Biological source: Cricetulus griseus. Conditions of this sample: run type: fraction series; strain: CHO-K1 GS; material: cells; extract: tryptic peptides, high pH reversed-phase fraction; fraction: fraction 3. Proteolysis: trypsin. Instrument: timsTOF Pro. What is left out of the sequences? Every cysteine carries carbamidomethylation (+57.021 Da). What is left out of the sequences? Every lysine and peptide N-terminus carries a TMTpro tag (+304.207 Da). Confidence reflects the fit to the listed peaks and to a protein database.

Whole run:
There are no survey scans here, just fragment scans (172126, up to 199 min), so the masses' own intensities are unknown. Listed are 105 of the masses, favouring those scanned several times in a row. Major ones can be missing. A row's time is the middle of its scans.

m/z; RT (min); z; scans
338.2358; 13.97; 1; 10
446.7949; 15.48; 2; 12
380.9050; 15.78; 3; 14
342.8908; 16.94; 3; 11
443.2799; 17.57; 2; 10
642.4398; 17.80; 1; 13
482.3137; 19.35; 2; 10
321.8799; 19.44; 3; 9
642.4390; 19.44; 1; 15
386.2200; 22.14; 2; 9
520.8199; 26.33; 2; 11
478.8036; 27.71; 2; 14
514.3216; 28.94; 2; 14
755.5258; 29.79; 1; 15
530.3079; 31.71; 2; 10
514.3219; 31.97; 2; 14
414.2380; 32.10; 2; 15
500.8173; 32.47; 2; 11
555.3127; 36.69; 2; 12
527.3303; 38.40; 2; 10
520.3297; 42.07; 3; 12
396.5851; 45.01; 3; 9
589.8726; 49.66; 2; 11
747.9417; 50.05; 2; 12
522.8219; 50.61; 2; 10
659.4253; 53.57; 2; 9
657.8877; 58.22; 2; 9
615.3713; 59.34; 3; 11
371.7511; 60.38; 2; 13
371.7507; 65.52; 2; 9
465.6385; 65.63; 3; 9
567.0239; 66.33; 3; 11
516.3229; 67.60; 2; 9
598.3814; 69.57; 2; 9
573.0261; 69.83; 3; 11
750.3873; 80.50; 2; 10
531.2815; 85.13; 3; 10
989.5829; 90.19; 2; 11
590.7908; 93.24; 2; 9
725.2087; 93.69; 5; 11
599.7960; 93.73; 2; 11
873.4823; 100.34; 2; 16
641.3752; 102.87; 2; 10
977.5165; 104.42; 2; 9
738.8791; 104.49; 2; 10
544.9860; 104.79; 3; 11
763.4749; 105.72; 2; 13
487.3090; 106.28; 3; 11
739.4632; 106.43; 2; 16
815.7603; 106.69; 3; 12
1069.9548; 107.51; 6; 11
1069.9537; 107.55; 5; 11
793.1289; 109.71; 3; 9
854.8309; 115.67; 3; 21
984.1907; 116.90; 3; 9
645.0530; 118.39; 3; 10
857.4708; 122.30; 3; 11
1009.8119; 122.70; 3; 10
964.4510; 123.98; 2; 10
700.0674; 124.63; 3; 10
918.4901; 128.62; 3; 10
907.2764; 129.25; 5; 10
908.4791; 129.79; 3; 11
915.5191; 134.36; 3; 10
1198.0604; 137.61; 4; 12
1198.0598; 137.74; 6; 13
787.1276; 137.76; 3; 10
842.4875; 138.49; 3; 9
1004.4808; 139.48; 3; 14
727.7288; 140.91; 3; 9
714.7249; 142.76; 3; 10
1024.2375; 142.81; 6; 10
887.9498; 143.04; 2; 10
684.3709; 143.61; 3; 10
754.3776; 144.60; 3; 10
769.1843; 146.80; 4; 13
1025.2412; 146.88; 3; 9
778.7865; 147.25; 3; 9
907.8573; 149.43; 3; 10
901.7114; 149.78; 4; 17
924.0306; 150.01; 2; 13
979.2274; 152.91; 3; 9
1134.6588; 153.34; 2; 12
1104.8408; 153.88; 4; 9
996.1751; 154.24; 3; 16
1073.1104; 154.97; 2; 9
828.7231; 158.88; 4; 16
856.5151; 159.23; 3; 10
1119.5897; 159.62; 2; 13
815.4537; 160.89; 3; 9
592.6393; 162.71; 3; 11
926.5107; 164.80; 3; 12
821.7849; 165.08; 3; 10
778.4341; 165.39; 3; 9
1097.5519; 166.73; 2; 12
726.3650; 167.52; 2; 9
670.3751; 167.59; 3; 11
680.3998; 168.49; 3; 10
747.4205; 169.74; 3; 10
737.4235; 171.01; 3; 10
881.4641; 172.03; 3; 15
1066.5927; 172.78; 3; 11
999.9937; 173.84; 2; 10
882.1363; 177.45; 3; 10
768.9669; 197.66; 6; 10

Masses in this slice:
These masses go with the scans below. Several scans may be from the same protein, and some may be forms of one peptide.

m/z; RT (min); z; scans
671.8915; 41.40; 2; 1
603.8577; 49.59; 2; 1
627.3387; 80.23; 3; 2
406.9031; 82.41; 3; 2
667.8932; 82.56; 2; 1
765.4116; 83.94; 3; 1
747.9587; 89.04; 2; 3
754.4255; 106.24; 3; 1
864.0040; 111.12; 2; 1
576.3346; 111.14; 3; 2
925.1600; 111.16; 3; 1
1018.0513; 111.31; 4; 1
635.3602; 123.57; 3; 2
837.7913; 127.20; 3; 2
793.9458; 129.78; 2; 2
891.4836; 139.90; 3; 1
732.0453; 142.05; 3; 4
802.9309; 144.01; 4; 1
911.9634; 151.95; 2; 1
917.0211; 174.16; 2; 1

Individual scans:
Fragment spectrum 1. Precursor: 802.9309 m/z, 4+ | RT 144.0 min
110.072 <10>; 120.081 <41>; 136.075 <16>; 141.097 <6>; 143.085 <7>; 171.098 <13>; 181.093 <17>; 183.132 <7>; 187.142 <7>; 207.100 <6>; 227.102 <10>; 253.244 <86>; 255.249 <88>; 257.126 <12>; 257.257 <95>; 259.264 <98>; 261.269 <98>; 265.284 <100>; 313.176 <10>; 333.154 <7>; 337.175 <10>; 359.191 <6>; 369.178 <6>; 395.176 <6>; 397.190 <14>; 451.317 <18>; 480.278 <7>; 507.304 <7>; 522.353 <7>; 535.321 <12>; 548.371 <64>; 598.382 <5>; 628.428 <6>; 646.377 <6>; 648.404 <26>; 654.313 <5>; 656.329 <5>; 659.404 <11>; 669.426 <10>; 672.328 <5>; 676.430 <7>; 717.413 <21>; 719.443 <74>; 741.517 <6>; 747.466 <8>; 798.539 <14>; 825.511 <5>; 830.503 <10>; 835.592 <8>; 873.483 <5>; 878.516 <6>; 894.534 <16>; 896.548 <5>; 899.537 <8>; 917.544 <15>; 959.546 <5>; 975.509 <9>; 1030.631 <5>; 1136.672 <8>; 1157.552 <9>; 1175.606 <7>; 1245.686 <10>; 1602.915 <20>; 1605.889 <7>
Ranking: {"MVLAPTLQSMQQNQDPEVFAQPK": "high, 90%"}
Source protein: 5'-(N(7)-methylguanosine 5'-triphospho)-[mRNA] hydrolase (A0A8C2MZY5)
Annotated peaks:
F immonium	120.081
y1+	451.317
b2+	535.321
y2+	548.371
b3+	648.404
y3-NH3+	659.404
int PEVFAQ	672.328
y3+	676.430
b4+	719.443
y4+	747.466
y5+	894.534
b6-H2O+	899.537
b6+	917.544
b7+	1030.631

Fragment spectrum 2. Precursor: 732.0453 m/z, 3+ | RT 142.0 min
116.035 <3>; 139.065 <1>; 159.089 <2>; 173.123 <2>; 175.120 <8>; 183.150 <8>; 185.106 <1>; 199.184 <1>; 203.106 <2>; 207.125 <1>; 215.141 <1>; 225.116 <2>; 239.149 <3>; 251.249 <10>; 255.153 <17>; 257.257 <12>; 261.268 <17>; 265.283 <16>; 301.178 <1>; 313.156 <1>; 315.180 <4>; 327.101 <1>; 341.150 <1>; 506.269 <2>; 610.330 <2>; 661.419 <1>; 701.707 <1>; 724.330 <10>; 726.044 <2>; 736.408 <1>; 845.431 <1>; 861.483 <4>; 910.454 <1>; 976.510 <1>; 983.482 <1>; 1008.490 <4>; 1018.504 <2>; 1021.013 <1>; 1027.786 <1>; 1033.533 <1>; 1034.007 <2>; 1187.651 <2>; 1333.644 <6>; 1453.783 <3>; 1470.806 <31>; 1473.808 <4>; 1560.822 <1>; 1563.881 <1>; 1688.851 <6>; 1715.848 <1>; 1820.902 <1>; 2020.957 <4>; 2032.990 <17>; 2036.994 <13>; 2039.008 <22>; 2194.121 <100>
Ranking: {"GCSDQRPIDILEMLSR": "high, 85%"}
Source protein: 5'-(N(7)-methylguanosine 5'-triphospho)-[mRNA] hydrolase (A0A8C2MZY5)
Annotated peaks:
y1+	175.120
y4+	506.269
b4+	724.330
prec-H2O+++	726.044
y7+	861.483
b13++	910.454
y8+	976.510
b6+	1008.490
b9+	1333.644
y12-NH3+	1453.783
y12+	1470.806
b12+	1688.851
prec+	2194.121

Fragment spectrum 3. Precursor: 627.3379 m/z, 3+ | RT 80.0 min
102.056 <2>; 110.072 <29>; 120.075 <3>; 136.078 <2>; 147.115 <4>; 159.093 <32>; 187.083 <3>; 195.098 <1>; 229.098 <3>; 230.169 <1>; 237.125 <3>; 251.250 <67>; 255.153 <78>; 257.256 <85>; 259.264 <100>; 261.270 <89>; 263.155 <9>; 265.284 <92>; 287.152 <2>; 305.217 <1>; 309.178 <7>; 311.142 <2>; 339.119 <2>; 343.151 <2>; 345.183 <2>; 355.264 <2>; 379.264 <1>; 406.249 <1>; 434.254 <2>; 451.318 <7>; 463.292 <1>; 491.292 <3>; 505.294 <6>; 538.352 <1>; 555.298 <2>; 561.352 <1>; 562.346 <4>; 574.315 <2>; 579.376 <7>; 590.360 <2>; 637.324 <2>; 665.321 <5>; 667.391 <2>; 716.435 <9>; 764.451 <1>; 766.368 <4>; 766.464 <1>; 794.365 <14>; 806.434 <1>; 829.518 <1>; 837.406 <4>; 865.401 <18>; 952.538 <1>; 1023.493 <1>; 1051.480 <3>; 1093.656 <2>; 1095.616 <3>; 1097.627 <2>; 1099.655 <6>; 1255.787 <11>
Ranking: {"EACEAWLHQK": "very high, 99%"}
Source protein: Complement C1r subcomponent-like protein (C1rl, A0A8C2LE47)
Annotated peaks:
E immonium	102.056
H immonium	110.072
W immonium	159.093
b1+	434.254
y1+	451.318
b2+	505.294
y2-NH3+	562.346
y2+	579.376
a3+	637.324
b3+	665.321
y3+	716.435
a4+	766.368
b4+	794.365
y4+	829.518
a5+	837.406
b5+	865.401
b6+	1051.480

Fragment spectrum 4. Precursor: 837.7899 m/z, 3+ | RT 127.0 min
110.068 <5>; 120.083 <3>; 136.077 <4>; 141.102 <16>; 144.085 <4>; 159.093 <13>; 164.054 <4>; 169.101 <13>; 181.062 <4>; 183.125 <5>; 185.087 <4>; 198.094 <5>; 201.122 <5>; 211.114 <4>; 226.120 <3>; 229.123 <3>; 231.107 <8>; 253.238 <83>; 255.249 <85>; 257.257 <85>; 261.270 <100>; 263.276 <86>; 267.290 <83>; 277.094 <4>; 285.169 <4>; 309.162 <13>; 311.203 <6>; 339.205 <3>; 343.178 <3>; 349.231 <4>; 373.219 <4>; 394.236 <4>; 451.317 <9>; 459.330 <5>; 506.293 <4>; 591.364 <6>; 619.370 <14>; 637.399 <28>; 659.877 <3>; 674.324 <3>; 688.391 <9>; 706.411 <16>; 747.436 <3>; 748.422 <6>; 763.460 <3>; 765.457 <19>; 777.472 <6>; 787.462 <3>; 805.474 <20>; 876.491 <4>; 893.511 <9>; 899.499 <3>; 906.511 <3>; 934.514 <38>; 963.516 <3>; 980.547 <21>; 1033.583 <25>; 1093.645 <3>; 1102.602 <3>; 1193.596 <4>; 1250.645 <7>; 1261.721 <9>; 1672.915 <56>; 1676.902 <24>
Ranking: {"SGGLSVEVCGPALSQQWK": "very high, 99%"}
Source protein: Polypeptide N-acetylgalactosaminyltransferase (Galnt2, A0A8C2LYS8)
Annotated peaks:
W immonium	159.093
int GPA	226.120
int GPAL	339.205
y1+	451.317
b3+	506.293
b4+	619.370
y2+	637.399
y9++	659.877
b5-H2O+	688.391
b5+	706.411
y3-NH3+	748.422
y3+	765.457
b6-H2O+	787.462
b6+	805.474
y4-NH3+	876.491
y4+	893.511
b7+	934.514
y5-NH3+	963.516
y5+	980.547
b8+	1033.583
y6+	1093.645
b9+	1193.596
b10+	1250.645
y8+	1261.721

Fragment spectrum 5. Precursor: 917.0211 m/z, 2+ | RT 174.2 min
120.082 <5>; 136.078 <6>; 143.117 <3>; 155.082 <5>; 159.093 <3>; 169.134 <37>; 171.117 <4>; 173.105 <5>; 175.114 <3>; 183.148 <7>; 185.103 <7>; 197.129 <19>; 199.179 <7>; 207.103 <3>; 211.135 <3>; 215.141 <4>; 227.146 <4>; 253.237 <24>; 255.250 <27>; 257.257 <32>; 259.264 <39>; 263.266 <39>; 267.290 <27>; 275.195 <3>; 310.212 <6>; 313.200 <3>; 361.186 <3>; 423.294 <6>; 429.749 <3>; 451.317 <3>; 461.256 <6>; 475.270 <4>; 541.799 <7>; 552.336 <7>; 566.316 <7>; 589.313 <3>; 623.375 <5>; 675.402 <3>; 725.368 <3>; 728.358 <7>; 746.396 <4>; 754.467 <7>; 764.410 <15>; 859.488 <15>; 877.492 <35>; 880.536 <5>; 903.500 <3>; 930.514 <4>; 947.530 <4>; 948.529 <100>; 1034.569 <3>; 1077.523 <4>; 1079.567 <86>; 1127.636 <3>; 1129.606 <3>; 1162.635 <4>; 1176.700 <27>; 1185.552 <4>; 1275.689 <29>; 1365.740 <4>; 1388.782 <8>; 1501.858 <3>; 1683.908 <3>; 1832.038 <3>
Ranking: {"SSSPTIAMPVLLEAL": "very high, 99%"}
Source protein: Anaphase-promoting complex subunit 5 (I79_004289, G3H244)
Annotated peaks:
int PV-CO	169.134
int PV	197.129
int PVL	310.212
int PVLL	423.294
int PVLLE	552.336
b3+	566.316
int PVLLEA	623.375
b5-H2O+	746.396
y7+	754.467
b5+	764.410
b6-H2O+	859.488
b6+	877.492
b7-H2O+	930.514
b7+	948.529
b8+	1079.567
b10+	1275.689
b11+	1388.782
b12+	1501.858
b14-H2O+	1683.908

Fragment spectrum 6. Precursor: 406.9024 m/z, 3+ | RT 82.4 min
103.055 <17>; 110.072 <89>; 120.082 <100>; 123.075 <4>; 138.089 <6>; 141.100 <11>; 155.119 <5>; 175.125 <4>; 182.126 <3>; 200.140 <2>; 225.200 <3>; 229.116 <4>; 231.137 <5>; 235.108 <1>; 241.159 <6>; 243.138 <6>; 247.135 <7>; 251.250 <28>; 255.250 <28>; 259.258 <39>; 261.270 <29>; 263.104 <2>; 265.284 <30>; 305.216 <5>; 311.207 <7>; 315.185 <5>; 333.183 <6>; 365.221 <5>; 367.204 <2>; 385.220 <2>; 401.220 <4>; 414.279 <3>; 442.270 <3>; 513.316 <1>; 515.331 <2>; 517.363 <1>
Ranking: no confident match

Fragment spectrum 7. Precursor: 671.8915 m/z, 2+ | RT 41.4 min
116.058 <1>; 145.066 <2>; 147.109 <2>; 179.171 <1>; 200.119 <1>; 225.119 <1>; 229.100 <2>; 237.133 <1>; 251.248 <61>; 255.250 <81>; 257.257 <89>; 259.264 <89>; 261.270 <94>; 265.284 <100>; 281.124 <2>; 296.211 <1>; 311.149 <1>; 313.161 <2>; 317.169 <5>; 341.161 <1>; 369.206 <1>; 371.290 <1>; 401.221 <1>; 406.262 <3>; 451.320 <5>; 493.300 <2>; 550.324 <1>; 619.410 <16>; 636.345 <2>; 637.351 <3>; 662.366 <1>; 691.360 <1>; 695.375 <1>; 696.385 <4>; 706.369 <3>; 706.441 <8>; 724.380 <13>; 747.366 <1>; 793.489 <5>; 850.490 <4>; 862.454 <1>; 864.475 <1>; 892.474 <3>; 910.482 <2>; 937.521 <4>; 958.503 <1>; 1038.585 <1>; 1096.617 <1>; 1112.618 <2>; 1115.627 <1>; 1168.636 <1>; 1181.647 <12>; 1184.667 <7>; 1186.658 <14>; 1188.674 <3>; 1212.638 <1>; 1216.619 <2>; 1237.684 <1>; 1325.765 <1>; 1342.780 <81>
Ranking: {"TSGSSPAK": "high, 90%"}
Source protein: Complement C1r subcomponent-like protein (C1rl, A0A8C2LE47)
Annotated peaks:
b1+	406.262
y1+	451.320
b2+	493.300
b3+	550.324
y3+	619.410
b4+	637.351
a5+	696.385
b5-H2O+	706.369
y4+	706.441
b5+	724.380
y5+	793.489
y6+	850.490
a7+	864.475
b7+	892.474
y7+	937.521
prec+	1342.780

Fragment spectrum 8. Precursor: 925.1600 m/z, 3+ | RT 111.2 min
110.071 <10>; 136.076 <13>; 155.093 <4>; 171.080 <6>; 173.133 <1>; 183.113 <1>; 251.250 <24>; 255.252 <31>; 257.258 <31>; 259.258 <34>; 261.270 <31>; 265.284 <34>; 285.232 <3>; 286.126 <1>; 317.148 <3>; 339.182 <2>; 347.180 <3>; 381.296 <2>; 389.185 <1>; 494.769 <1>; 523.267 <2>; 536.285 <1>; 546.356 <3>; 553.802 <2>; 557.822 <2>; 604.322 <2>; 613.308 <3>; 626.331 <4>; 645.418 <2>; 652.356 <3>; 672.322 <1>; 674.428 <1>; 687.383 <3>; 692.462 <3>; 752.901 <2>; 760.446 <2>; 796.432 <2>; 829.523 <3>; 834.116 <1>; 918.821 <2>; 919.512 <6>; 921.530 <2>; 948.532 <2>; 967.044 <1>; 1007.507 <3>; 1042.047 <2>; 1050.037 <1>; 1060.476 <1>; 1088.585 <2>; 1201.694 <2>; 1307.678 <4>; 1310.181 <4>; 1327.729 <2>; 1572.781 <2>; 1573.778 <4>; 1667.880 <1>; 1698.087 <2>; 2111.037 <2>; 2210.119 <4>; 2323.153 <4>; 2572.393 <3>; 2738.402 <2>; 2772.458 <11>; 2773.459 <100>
Ranking: {"AVAVDSTGTYMATSGLDHQLK": "high, 90%"}
Source protein: WD repeat-containing protein 46 (Wdr46, A0A9J7J6X9)
Annotated peaks:
H immonium	110.071
Y immonium	136.076
b3+	546.356
y7++	557.822
b4+	645.418
y10++	687.383
y3+	692.462
y11++	752.901
b5+	760.446
y4+	829.523
b7+	948.532
y16++	1007.507
b9-H2O+	1088.585
y8+	1201.694
b13+	1572.781
y12+	1667.880
y17-H2O+	2111.037
y18-H2O+	2210.119
b20+	2323.153
prec+	2773.459

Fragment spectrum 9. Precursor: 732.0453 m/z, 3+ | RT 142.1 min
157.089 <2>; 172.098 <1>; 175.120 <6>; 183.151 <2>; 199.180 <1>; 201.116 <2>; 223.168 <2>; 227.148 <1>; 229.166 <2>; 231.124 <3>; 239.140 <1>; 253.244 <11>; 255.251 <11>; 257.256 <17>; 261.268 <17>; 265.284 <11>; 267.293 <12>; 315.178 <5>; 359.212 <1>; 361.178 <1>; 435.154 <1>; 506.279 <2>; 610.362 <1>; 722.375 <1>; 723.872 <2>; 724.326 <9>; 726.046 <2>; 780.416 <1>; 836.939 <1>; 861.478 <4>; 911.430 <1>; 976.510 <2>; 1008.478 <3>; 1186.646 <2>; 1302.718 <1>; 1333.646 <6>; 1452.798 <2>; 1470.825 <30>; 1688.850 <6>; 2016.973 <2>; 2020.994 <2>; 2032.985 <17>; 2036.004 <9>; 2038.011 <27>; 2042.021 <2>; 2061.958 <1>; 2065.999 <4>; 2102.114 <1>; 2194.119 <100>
The same precursor as scan 2 and at about the same time. Shared peaks include that scan's b6+, b9+, b12+, y1+, y4+, y7+, y8+ and y12+.
Ranking: {"GCSDQRPIDILEMLSR": "very high, 99%"}
Source protein: 5'-(N(7)-methylguanosine 5'-triphospho)-[mRNA] hydrolase (A0A8C2MZY5)
Annotated peaks:
y1+	175.120
y4+	506.279
b10++	723.872
b4+	724.326
prec-H2O+++	726.046
b11++	780.416
y14++	836.939
y7+	861.478
y8+	976.510
b6+	1008.478
y10+	1186.646
b9+	1333.646
y12-H2O+	1452.798
y12+	1470.825
b12+	1688.850
prec+	2194.119

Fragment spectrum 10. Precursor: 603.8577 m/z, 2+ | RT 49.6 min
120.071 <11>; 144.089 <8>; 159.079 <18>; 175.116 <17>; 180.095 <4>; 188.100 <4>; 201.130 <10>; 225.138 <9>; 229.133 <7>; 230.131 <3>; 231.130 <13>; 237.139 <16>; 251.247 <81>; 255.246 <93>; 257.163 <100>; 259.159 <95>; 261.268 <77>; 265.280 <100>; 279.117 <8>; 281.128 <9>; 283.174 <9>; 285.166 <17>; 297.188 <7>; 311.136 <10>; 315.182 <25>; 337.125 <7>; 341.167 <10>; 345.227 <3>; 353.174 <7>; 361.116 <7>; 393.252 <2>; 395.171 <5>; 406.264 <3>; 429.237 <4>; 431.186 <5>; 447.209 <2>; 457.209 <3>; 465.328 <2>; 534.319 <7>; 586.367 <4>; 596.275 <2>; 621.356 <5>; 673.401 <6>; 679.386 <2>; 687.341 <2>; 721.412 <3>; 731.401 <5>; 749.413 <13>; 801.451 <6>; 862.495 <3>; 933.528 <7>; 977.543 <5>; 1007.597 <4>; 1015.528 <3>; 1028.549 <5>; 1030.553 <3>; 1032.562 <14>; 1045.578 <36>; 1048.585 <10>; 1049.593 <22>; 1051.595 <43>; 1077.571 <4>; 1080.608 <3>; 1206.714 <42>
Ranking: {"TQSQLAVR": "very high, 99%"}
Source protein: Serine protease HTRA2, mitochondrial (Htra2, G3I7U9)
Annotated peaks:
y1+	175.116
y2-NH3+	257.163
y3+	345.227
b1+	406.264
b2+	534.319
y5+	586.367
b3+	621.356
y6+	673.401
a4+	721.412
b4-H2O+	731.401
b4+	749.413
y7+	801.451
b5+	862.495
b6+	933.528
prec+	1206.714

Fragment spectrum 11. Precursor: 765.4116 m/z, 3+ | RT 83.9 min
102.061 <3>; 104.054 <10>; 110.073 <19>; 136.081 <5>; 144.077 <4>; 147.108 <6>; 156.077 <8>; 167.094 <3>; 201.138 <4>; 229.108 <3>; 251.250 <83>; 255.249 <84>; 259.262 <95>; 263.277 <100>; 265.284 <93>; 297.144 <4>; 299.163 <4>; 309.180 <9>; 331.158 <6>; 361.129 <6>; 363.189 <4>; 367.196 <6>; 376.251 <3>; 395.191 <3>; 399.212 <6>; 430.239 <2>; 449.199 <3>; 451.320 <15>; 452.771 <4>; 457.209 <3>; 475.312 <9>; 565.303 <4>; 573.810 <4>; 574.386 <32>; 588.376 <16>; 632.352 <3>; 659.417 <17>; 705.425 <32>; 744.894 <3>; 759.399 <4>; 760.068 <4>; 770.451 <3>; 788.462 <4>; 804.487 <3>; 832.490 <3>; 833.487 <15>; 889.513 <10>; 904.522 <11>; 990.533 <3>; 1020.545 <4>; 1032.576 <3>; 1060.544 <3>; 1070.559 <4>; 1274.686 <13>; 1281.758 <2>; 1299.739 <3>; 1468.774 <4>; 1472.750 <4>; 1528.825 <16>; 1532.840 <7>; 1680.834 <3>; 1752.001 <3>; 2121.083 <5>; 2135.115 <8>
Ranking: {"AVVMQAQNQMTEAHK": "very high, 99%"}
Source protein: Anaphase-promoting complex subunit 5 (I79_004289, G3H244)
Annotated peaks:
M immonium	104.054
H immonium	110.073
b1+	376.251
y1+	451.320
b2+	475.312
b3+	574.386
y2+	588.376
y3+	659.417
b4+	705.425
prec-H2O+++	759.399
y4-H2O+	770.451
y4+	788.462
b5+	833.487
y5+	889.513
b6+	904.522
y6+	1020.545
b7+	1032.576
b9+	1274.686

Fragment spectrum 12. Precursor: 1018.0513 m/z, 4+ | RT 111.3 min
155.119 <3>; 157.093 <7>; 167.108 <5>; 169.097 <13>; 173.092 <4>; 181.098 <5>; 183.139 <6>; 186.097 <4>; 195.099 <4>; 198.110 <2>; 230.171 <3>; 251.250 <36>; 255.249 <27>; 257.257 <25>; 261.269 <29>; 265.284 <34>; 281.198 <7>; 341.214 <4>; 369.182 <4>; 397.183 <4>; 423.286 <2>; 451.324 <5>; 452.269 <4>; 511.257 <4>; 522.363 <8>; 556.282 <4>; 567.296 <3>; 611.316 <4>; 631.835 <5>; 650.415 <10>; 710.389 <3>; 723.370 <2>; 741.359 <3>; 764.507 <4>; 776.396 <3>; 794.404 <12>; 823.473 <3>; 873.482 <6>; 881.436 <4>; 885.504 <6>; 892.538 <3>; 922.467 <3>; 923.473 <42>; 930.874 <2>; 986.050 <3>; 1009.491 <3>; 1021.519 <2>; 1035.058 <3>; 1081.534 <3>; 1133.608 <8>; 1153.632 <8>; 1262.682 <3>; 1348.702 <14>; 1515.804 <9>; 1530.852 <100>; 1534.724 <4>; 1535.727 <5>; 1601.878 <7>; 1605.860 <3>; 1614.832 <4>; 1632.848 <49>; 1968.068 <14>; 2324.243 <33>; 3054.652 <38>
Ranking: {"TQSSSQPLQSGQVLPSATPTPAAPPTSQQELQAK": "high, 90%"}
Source protein: Nuclear receptor coactivator 5 (Ncoa5, G3H8U6)
Annotated peaks:
int PA	169.097
int AT	173.092
y1+	451.324
y2+	522.363
int PLQSGQ	611.316
y3+	650.415
y5+	892.538
b6+	923.473
y17++	1035.058
b8+	1133.608
y20-H2O++	1153.632
b10+	1348.702
y11+	1530.852
y12+	1601.878
b13-H2O+	1614.832
b13+	1632.848
y16+	1968.068
y20+	2324.243

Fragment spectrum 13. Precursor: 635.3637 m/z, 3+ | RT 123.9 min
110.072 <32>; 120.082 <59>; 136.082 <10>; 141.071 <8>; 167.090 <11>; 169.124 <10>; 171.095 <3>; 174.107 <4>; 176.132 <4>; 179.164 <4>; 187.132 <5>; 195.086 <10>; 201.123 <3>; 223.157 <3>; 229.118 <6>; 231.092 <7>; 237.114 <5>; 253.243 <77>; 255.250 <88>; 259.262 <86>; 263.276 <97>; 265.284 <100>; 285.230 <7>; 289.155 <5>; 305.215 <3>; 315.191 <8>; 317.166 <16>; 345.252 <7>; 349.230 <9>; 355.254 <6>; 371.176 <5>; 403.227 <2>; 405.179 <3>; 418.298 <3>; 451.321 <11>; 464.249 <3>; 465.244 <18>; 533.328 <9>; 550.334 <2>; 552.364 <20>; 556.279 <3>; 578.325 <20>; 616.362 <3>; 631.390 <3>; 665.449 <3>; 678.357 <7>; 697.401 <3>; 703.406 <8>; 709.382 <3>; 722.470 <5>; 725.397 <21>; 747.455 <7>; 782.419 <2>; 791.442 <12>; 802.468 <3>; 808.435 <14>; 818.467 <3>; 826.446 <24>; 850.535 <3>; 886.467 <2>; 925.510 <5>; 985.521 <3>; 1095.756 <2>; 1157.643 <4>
Ranking: {"LDTLATGHLFQEVR": "low, 45%"}
Source protein: SNF-related serine/threonine-protein kinase (Snrk, A0A061I8L6), if the peptide is right
Annotated peaks:
H immonium	110.072
F immonium	120.082
intact tag	305.215
y3+	403.227
b1+	418.298
b2+	533.328
b3-H2O+	616.362
y5+	678.357
b4+	747.455
y6+	791.442
y8+	985.521

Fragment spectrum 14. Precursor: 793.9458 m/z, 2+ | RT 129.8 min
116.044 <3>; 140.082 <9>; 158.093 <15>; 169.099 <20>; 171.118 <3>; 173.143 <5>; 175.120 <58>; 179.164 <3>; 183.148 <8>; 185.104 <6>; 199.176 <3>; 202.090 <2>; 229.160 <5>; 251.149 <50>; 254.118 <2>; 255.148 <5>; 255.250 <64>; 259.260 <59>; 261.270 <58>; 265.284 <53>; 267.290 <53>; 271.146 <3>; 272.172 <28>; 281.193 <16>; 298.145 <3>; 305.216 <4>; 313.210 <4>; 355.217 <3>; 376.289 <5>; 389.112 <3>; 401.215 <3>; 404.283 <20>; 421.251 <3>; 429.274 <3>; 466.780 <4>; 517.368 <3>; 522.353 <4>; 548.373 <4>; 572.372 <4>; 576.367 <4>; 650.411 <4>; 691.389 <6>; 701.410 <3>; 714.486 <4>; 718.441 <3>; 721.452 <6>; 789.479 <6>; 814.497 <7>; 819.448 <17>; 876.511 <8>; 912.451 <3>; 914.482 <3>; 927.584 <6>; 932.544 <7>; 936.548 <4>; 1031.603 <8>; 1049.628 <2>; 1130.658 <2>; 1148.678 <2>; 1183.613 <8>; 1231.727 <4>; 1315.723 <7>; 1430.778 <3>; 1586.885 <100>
Ranking: {"VPAELICLDPR": "very high, 99%"}
Source protein: WD repeat-containing protein 46 (Wdr46, A0A9J7J6X9)
Annotated peaks:
y1-NH3+	158.093
y1+	175.120
y2-NH3+	255.148
y2+	272.172
intact tag	305.216
a1+	376.289
b1+	404.283
b3+	572.372
b4+	701.410
b5+	814.497
b6+	927.584
y10+	1183.613
b9+	1315.723
prec+	1586.885
Probable second peptide in the scan: TGIDQLVVTPISQAQAK, charge 3, m/z 793.14; its peaks: y2+ 522.353, b3+ 576.367, y3+ 650.411, b4+ 691.389, y4+ 721.452, b5+ 819.448, y6+ 936.548, b7+ 1031.603, y7+ 1049.628, b9+ 1231.727

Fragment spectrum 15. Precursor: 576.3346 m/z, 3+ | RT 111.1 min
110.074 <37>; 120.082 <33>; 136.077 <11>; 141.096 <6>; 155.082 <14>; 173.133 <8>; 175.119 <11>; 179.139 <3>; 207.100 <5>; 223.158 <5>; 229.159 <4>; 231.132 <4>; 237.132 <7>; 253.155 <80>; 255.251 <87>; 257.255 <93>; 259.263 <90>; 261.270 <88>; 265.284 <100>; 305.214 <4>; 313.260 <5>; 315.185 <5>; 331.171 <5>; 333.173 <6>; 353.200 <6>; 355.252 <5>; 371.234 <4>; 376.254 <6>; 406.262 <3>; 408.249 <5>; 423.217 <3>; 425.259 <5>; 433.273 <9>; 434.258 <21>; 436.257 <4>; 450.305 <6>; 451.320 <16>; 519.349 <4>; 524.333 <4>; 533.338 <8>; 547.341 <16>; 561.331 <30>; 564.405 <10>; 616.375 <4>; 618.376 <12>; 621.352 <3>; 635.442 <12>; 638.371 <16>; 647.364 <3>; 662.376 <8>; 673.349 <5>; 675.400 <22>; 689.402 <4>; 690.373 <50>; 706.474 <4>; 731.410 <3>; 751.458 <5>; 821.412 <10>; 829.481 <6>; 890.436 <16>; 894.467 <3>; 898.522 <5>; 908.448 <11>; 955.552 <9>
Ranking: {"AGQEMSLAALK": "very high, 99%"}
Source protein: 5'-(N(7)-methylguanosine 5'-triphospho)-[mRNA] hydrolase (A0A8C2MZY5)
Annotated peaks:
intact tag	305.214
b1+	376.254
b2+	433.273
y1+	451.320
a3+	533.338
b3+	561.331
y2+	564.405
y3+	635.442
a4+	662.376
b4-NH3+	673.349
b4+	690.373
y4+	706.474
b5+	821.412
b6-H2O+	890.436
b6+	908.448

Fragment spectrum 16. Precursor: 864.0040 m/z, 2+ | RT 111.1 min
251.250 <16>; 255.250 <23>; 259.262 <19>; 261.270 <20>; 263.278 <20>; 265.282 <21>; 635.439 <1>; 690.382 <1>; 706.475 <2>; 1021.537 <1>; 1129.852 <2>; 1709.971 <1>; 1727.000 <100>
The same neutral mass as scan 15, at another charge and at about the same time. Shared peaks include that scan's b4+, y3+ and y4+.
Ranking: {"AGQEMSLAALK": "high, 90%"}
Source protein: 5'-(N(7)-methylguanosine 5'-triphospho)-[mRNA] hydrolase (A0A8C2MZY5)
Annotated peaks:
y3+	635.439
b4+	690.382
y4+	706.475
b7+	1021.537
prec+	1727.000

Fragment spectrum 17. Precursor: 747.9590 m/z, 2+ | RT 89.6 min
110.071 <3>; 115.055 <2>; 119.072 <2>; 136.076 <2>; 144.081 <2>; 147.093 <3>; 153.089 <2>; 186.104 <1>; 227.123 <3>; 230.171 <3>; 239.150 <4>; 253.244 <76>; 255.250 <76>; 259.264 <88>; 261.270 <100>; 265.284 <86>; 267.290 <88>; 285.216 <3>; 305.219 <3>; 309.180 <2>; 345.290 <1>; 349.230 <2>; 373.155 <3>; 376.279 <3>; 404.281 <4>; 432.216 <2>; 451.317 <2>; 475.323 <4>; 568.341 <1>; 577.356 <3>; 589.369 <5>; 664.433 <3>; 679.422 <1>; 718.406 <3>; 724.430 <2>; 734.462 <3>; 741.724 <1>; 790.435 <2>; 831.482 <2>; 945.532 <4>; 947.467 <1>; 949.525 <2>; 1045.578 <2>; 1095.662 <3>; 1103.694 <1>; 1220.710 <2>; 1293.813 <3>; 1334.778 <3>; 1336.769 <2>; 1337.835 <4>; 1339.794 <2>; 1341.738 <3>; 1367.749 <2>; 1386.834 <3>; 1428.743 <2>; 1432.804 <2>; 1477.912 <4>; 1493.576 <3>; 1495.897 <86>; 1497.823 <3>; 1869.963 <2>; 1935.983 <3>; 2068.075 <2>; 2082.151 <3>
Ranking: {"VANELNVK": "high, 90%"}
Source protein: Solute carrier family 66 member 2 (Slc66a2, A0A8C2N1J6)
Annotated peaks:
b1+	404.281
y1+	451.317
b2+	475.323
b3+	589.369
y3+	664.433
b4+	718.406
b5+	831.482
b6+	945.532

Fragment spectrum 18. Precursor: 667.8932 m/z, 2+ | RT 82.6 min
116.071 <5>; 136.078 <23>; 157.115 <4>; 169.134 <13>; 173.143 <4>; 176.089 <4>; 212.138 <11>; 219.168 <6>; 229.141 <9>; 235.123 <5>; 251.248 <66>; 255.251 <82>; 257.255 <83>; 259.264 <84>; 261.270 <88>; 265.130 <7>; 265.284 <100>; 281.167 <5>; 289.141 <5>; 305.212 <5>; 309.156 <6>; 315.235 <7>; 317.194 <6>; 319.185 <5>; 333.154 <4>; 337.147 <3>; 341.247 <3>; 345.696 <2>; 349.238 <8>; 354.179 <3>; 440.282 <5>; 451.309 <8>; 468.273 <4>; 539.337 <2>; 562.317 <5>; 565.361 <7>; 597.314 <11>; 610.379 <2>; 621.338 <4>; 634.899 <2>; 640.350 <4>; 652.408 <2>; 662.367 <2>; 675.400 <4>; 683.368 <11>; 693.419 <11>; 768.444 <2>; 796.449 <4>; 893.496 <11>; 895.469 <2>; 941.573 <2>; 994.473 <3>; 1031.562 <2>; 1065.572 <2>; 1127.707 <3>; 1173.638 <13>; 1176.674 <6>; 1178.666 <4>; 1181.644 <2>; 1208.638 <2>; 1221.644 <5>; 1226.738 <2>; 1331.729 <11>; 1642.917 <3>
Ranking: {"YSQLPVAPR": "high, 90%"}
Source protein: Complement C1r subcomponent-like protein (C1rl, A0A8C2LE47)
Annotated peaks:
Y immonium	136.078
intact tag	305.212
a1+	440.282
b1+	468.273
y5+	539.337
y6+	652.408
b3+	683.368
b4+	796.449
b5+	893.496

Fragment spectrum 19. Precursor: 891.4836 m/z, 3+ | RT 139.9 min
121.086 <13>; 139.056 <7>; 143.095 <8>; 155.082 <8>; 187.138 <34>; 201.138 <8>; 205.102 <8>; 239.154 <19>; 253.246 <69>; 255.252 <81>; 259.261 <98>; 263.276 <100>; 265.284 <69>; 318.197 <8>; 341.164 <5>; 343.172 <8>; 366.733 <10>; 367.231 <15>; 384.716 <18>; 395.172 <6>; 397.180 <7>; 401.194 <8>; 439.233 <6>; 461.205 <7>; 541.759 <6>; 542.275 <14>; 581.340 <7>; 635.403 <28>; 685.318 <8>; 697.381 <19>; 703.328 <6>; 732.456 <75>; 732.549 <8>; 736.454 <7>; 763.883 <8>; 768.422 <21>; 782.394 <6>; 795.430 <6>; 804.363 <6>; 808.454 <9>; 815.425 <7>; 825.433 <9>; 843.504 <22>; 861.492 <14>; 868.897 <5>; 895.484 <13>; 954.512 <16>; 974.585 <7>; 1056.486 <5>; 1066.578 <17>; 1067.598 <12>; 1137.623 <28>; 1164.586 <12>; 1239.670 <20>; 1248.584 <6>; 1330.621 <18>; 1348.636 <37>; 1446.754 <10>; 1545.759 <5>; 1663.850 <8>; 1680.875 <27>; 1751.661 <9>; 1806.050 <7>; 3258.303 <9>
Ranking: {"FSSAAGQLATPESFIEPPSK": "high, 90%"}
Source protein: 5'-(N(7)-methylguanosine 5'-triphospho)-[mRNA] hydrolase (A0A8C2MZY5)
Annotated peaks:
y4++	366.733
int PESF	461.205
y3+	635.403
b4+	697.381
int PESFIE	703.328
y4+	732.456
b5+	768.422
y12-NH3++	795.430
b6+	825.433
y5-H2O+	843.504
y5+	861.492
y6+	974.585
b8+	1066.578
b9+	1137.623
b12-H2O+	1446.754
b14-H2O+	1680.875

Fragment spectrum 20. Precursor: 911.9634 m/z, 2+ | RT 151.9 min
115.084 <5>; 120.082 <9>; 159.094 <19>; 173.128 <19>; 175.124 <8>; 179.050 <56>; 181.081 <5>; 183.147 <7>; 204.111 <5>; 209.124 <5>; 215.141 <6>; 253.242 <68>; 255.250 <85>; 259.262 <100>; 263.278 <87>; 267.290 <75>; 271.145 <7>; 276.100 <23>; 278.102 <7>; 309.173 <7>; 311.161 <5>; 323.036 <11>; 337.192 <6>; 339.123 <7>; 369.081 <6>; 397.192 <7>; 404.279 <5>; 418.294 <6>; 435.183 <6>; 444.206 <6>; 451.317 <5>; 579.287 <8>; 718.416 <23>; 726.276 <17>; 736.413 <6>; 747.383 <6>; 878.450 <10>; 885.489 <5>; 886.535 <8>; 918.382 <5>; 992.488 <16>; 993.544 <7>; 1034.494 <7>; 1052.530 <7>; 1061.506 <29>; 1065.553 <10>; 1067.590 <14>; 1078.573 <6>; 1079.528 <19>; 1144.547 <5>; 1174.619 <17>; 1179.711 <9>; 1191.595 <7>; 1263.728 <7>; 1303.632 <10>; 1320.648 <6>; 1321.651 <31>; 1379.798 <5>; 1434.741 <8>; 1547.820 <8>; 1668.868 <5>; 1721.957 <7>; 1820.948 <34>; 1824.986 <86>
Ranking: {"VWQCGGSLEIIPC": "very high, 99%"}
Source protein: Polypeptide N-acetylgalactosaminyltransferase (Galnt2, A0A8C2LYS8)
Annotated peaks:
W immonium	159.094
y1+	179.050
y2+	276.100
b1+	404.279
b3+	718.416
b4+	878.450
b6+	992.488
b7-H2O+	1061.506
b7+	1079.528
b8-H2O+	1174.619
b9-H2O+	1303.632
b9+	1321.651
b10+	1434.741
b11+	1547.820

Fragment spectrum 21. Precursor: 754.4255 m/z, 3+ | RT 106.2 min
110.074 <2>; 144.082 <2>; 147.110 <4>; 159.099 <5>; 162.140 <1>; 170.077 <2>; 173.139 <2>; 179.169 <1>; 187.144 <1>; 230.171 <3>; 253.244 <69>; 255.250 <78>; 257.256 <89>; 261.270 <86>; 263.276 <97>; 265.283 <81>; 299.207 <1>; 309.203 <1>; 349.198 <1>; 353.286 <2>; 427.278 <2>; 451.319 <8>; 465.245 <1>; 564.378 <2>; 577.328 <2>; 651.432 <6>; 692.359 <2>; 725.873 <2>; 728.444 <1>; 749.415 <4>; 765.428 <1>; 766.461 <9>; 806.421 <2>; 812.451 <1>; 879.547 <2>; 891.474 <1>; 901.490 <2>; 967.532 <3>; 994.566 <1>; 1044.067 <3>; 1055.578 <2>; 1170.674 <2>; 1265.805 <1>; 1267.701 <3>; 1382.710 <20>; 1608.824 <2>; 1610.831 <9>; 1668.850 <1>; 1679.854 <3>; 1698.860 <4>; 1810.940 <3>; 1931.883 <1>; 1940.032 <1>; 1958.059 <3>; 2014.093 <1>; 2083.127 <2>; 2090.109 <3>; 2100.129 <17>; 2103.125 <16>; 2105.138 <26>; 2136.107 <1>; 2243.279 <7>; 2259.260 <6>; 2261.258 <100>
Ranking: {"KDDWNDIDSIK": "high, 90%"}
Source protein: Polypeptide N-acetylgalactosaminyltransferase (Galnt2, A0A8C2LYS8)
Annotated peaks:
y1+	451.319
b4++	577.328
y3+	651.432
y4+	766.461
y5+	879.547
y6+	994.566
b5+	1267.701
b6+	1382.710
b8+	1610.831
b9-H2O+	1679.854
b10+	1810.940
prec+	2261.258

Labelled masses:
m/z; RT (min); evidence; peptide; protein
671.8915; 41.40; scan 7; TSGSSPAK; C1rl
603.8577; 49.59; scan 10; TQSQLAVR; Htra2
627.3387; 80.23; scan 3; EACEAWLHQK; C1rl
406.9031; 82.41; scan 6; unlabelled; -
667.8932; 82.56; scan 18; YSQLPVAPR; C1rl
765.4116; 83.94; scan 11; AVVMQAQNQMTEAHK; Anaphase-promoting complex subunit 5 (G3H244)
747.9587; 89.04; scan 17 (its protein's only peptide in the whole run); VANELNVK; Slc66a2 (rests on one peptide)
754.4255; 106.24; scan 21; KDDWNDIDSIK; Galnt2
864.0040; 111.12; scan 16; AGQEMSLAALK; 5'-(N(7)-methylguanosine 5'-triphospho)-[mRNA] hydrolase (A0A8C2MZY5)
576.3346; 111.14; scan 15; AGQEMSLAALK; 5'-(N(7)-methylguanosine 5'-triphospho)-[mRNA] hydrolase (A0A8C2MZY5)
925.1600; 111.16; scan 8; AVAVDSTGTYMATSGLDHQLK; Wdr46
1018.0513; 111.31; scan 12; TQSSSQPLQSGQVLPSATPTPAAPPTSQQELQAK; Ncoa5
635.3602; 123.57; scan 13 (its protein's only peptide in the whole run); LDTLATGHLFQEVR (only a guess); Snrk, if the peptide is right (rests on one peptide)
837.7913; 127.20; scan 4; SGGLSVEVCGPALSQQWK; Galnt2
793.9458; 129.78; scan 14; VPAELICLDPR; Wdr46
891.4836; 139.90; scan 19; FSSAAGQLATPESFIEPPSK; 5'-(N(7)-methylguanosine 5'-triphospho)-[mRNA] hydrolase (A0A8C2MZY5)
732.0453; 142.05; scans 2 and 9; GCSDQRPIDILEMLSR; 5'-(N(7)-methylguanosine 5'-triphospho)-[mRNA] hydrolase (A0A8C2MZY5)
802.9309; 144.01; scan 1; MVLAPTLQSMQQNQDPEVFAQPK; 5'-(N(7)-methylguanosine 5'-triphospho)-[mRNA] hydrolase (A0A8C2MZY5)
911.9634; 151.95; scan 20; VWQCGGSLEIIPC; Galnt2
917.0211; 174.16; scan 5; SSSPTIAMPVLLEAL; Anaphase-promoting complex subunit 5 (G3H244)

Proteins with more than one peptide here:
- Scans 1, 2, 9, 15, 16 and 19: 4 peptides of 5'-(N(7)-methylguanosine 5'-triphospho)-[mRNA] hydrolase (A0A8C2MZY5). These scans cover residues 27-37, 168-183, 440-459 and 474-496 of its 602 residues.
- Scans 3, 7 and 18: 3 peptides of Complement C1r subcomponent-like protein (C1rl, A0A8C2LE47). These scans cover residues 244-251 and 390-408 of its 486 residues.
- Scans 4, 20 and 21: 3 peptides of Polypeptide N-acetylgalactosaminyltransferase (Galnt2, A0A8C2LYS8). These scans cover residues 41-51, 341-353 and 546-563 of its 570 residues.
- Scans 5 and 11: 2 peptides of Anaphase-promoting complex subunit 5 (I79_004289, G3H244). These scans cover residues 489-503 and 535-549 of its 1188 residues.
- Scans 8 and 14: 2 peptides of WD repeat-containing protein 46 (Wdr46, A0A9J7J6X9). These scans cover residues 364-384 and 509-519 of its 611 residues.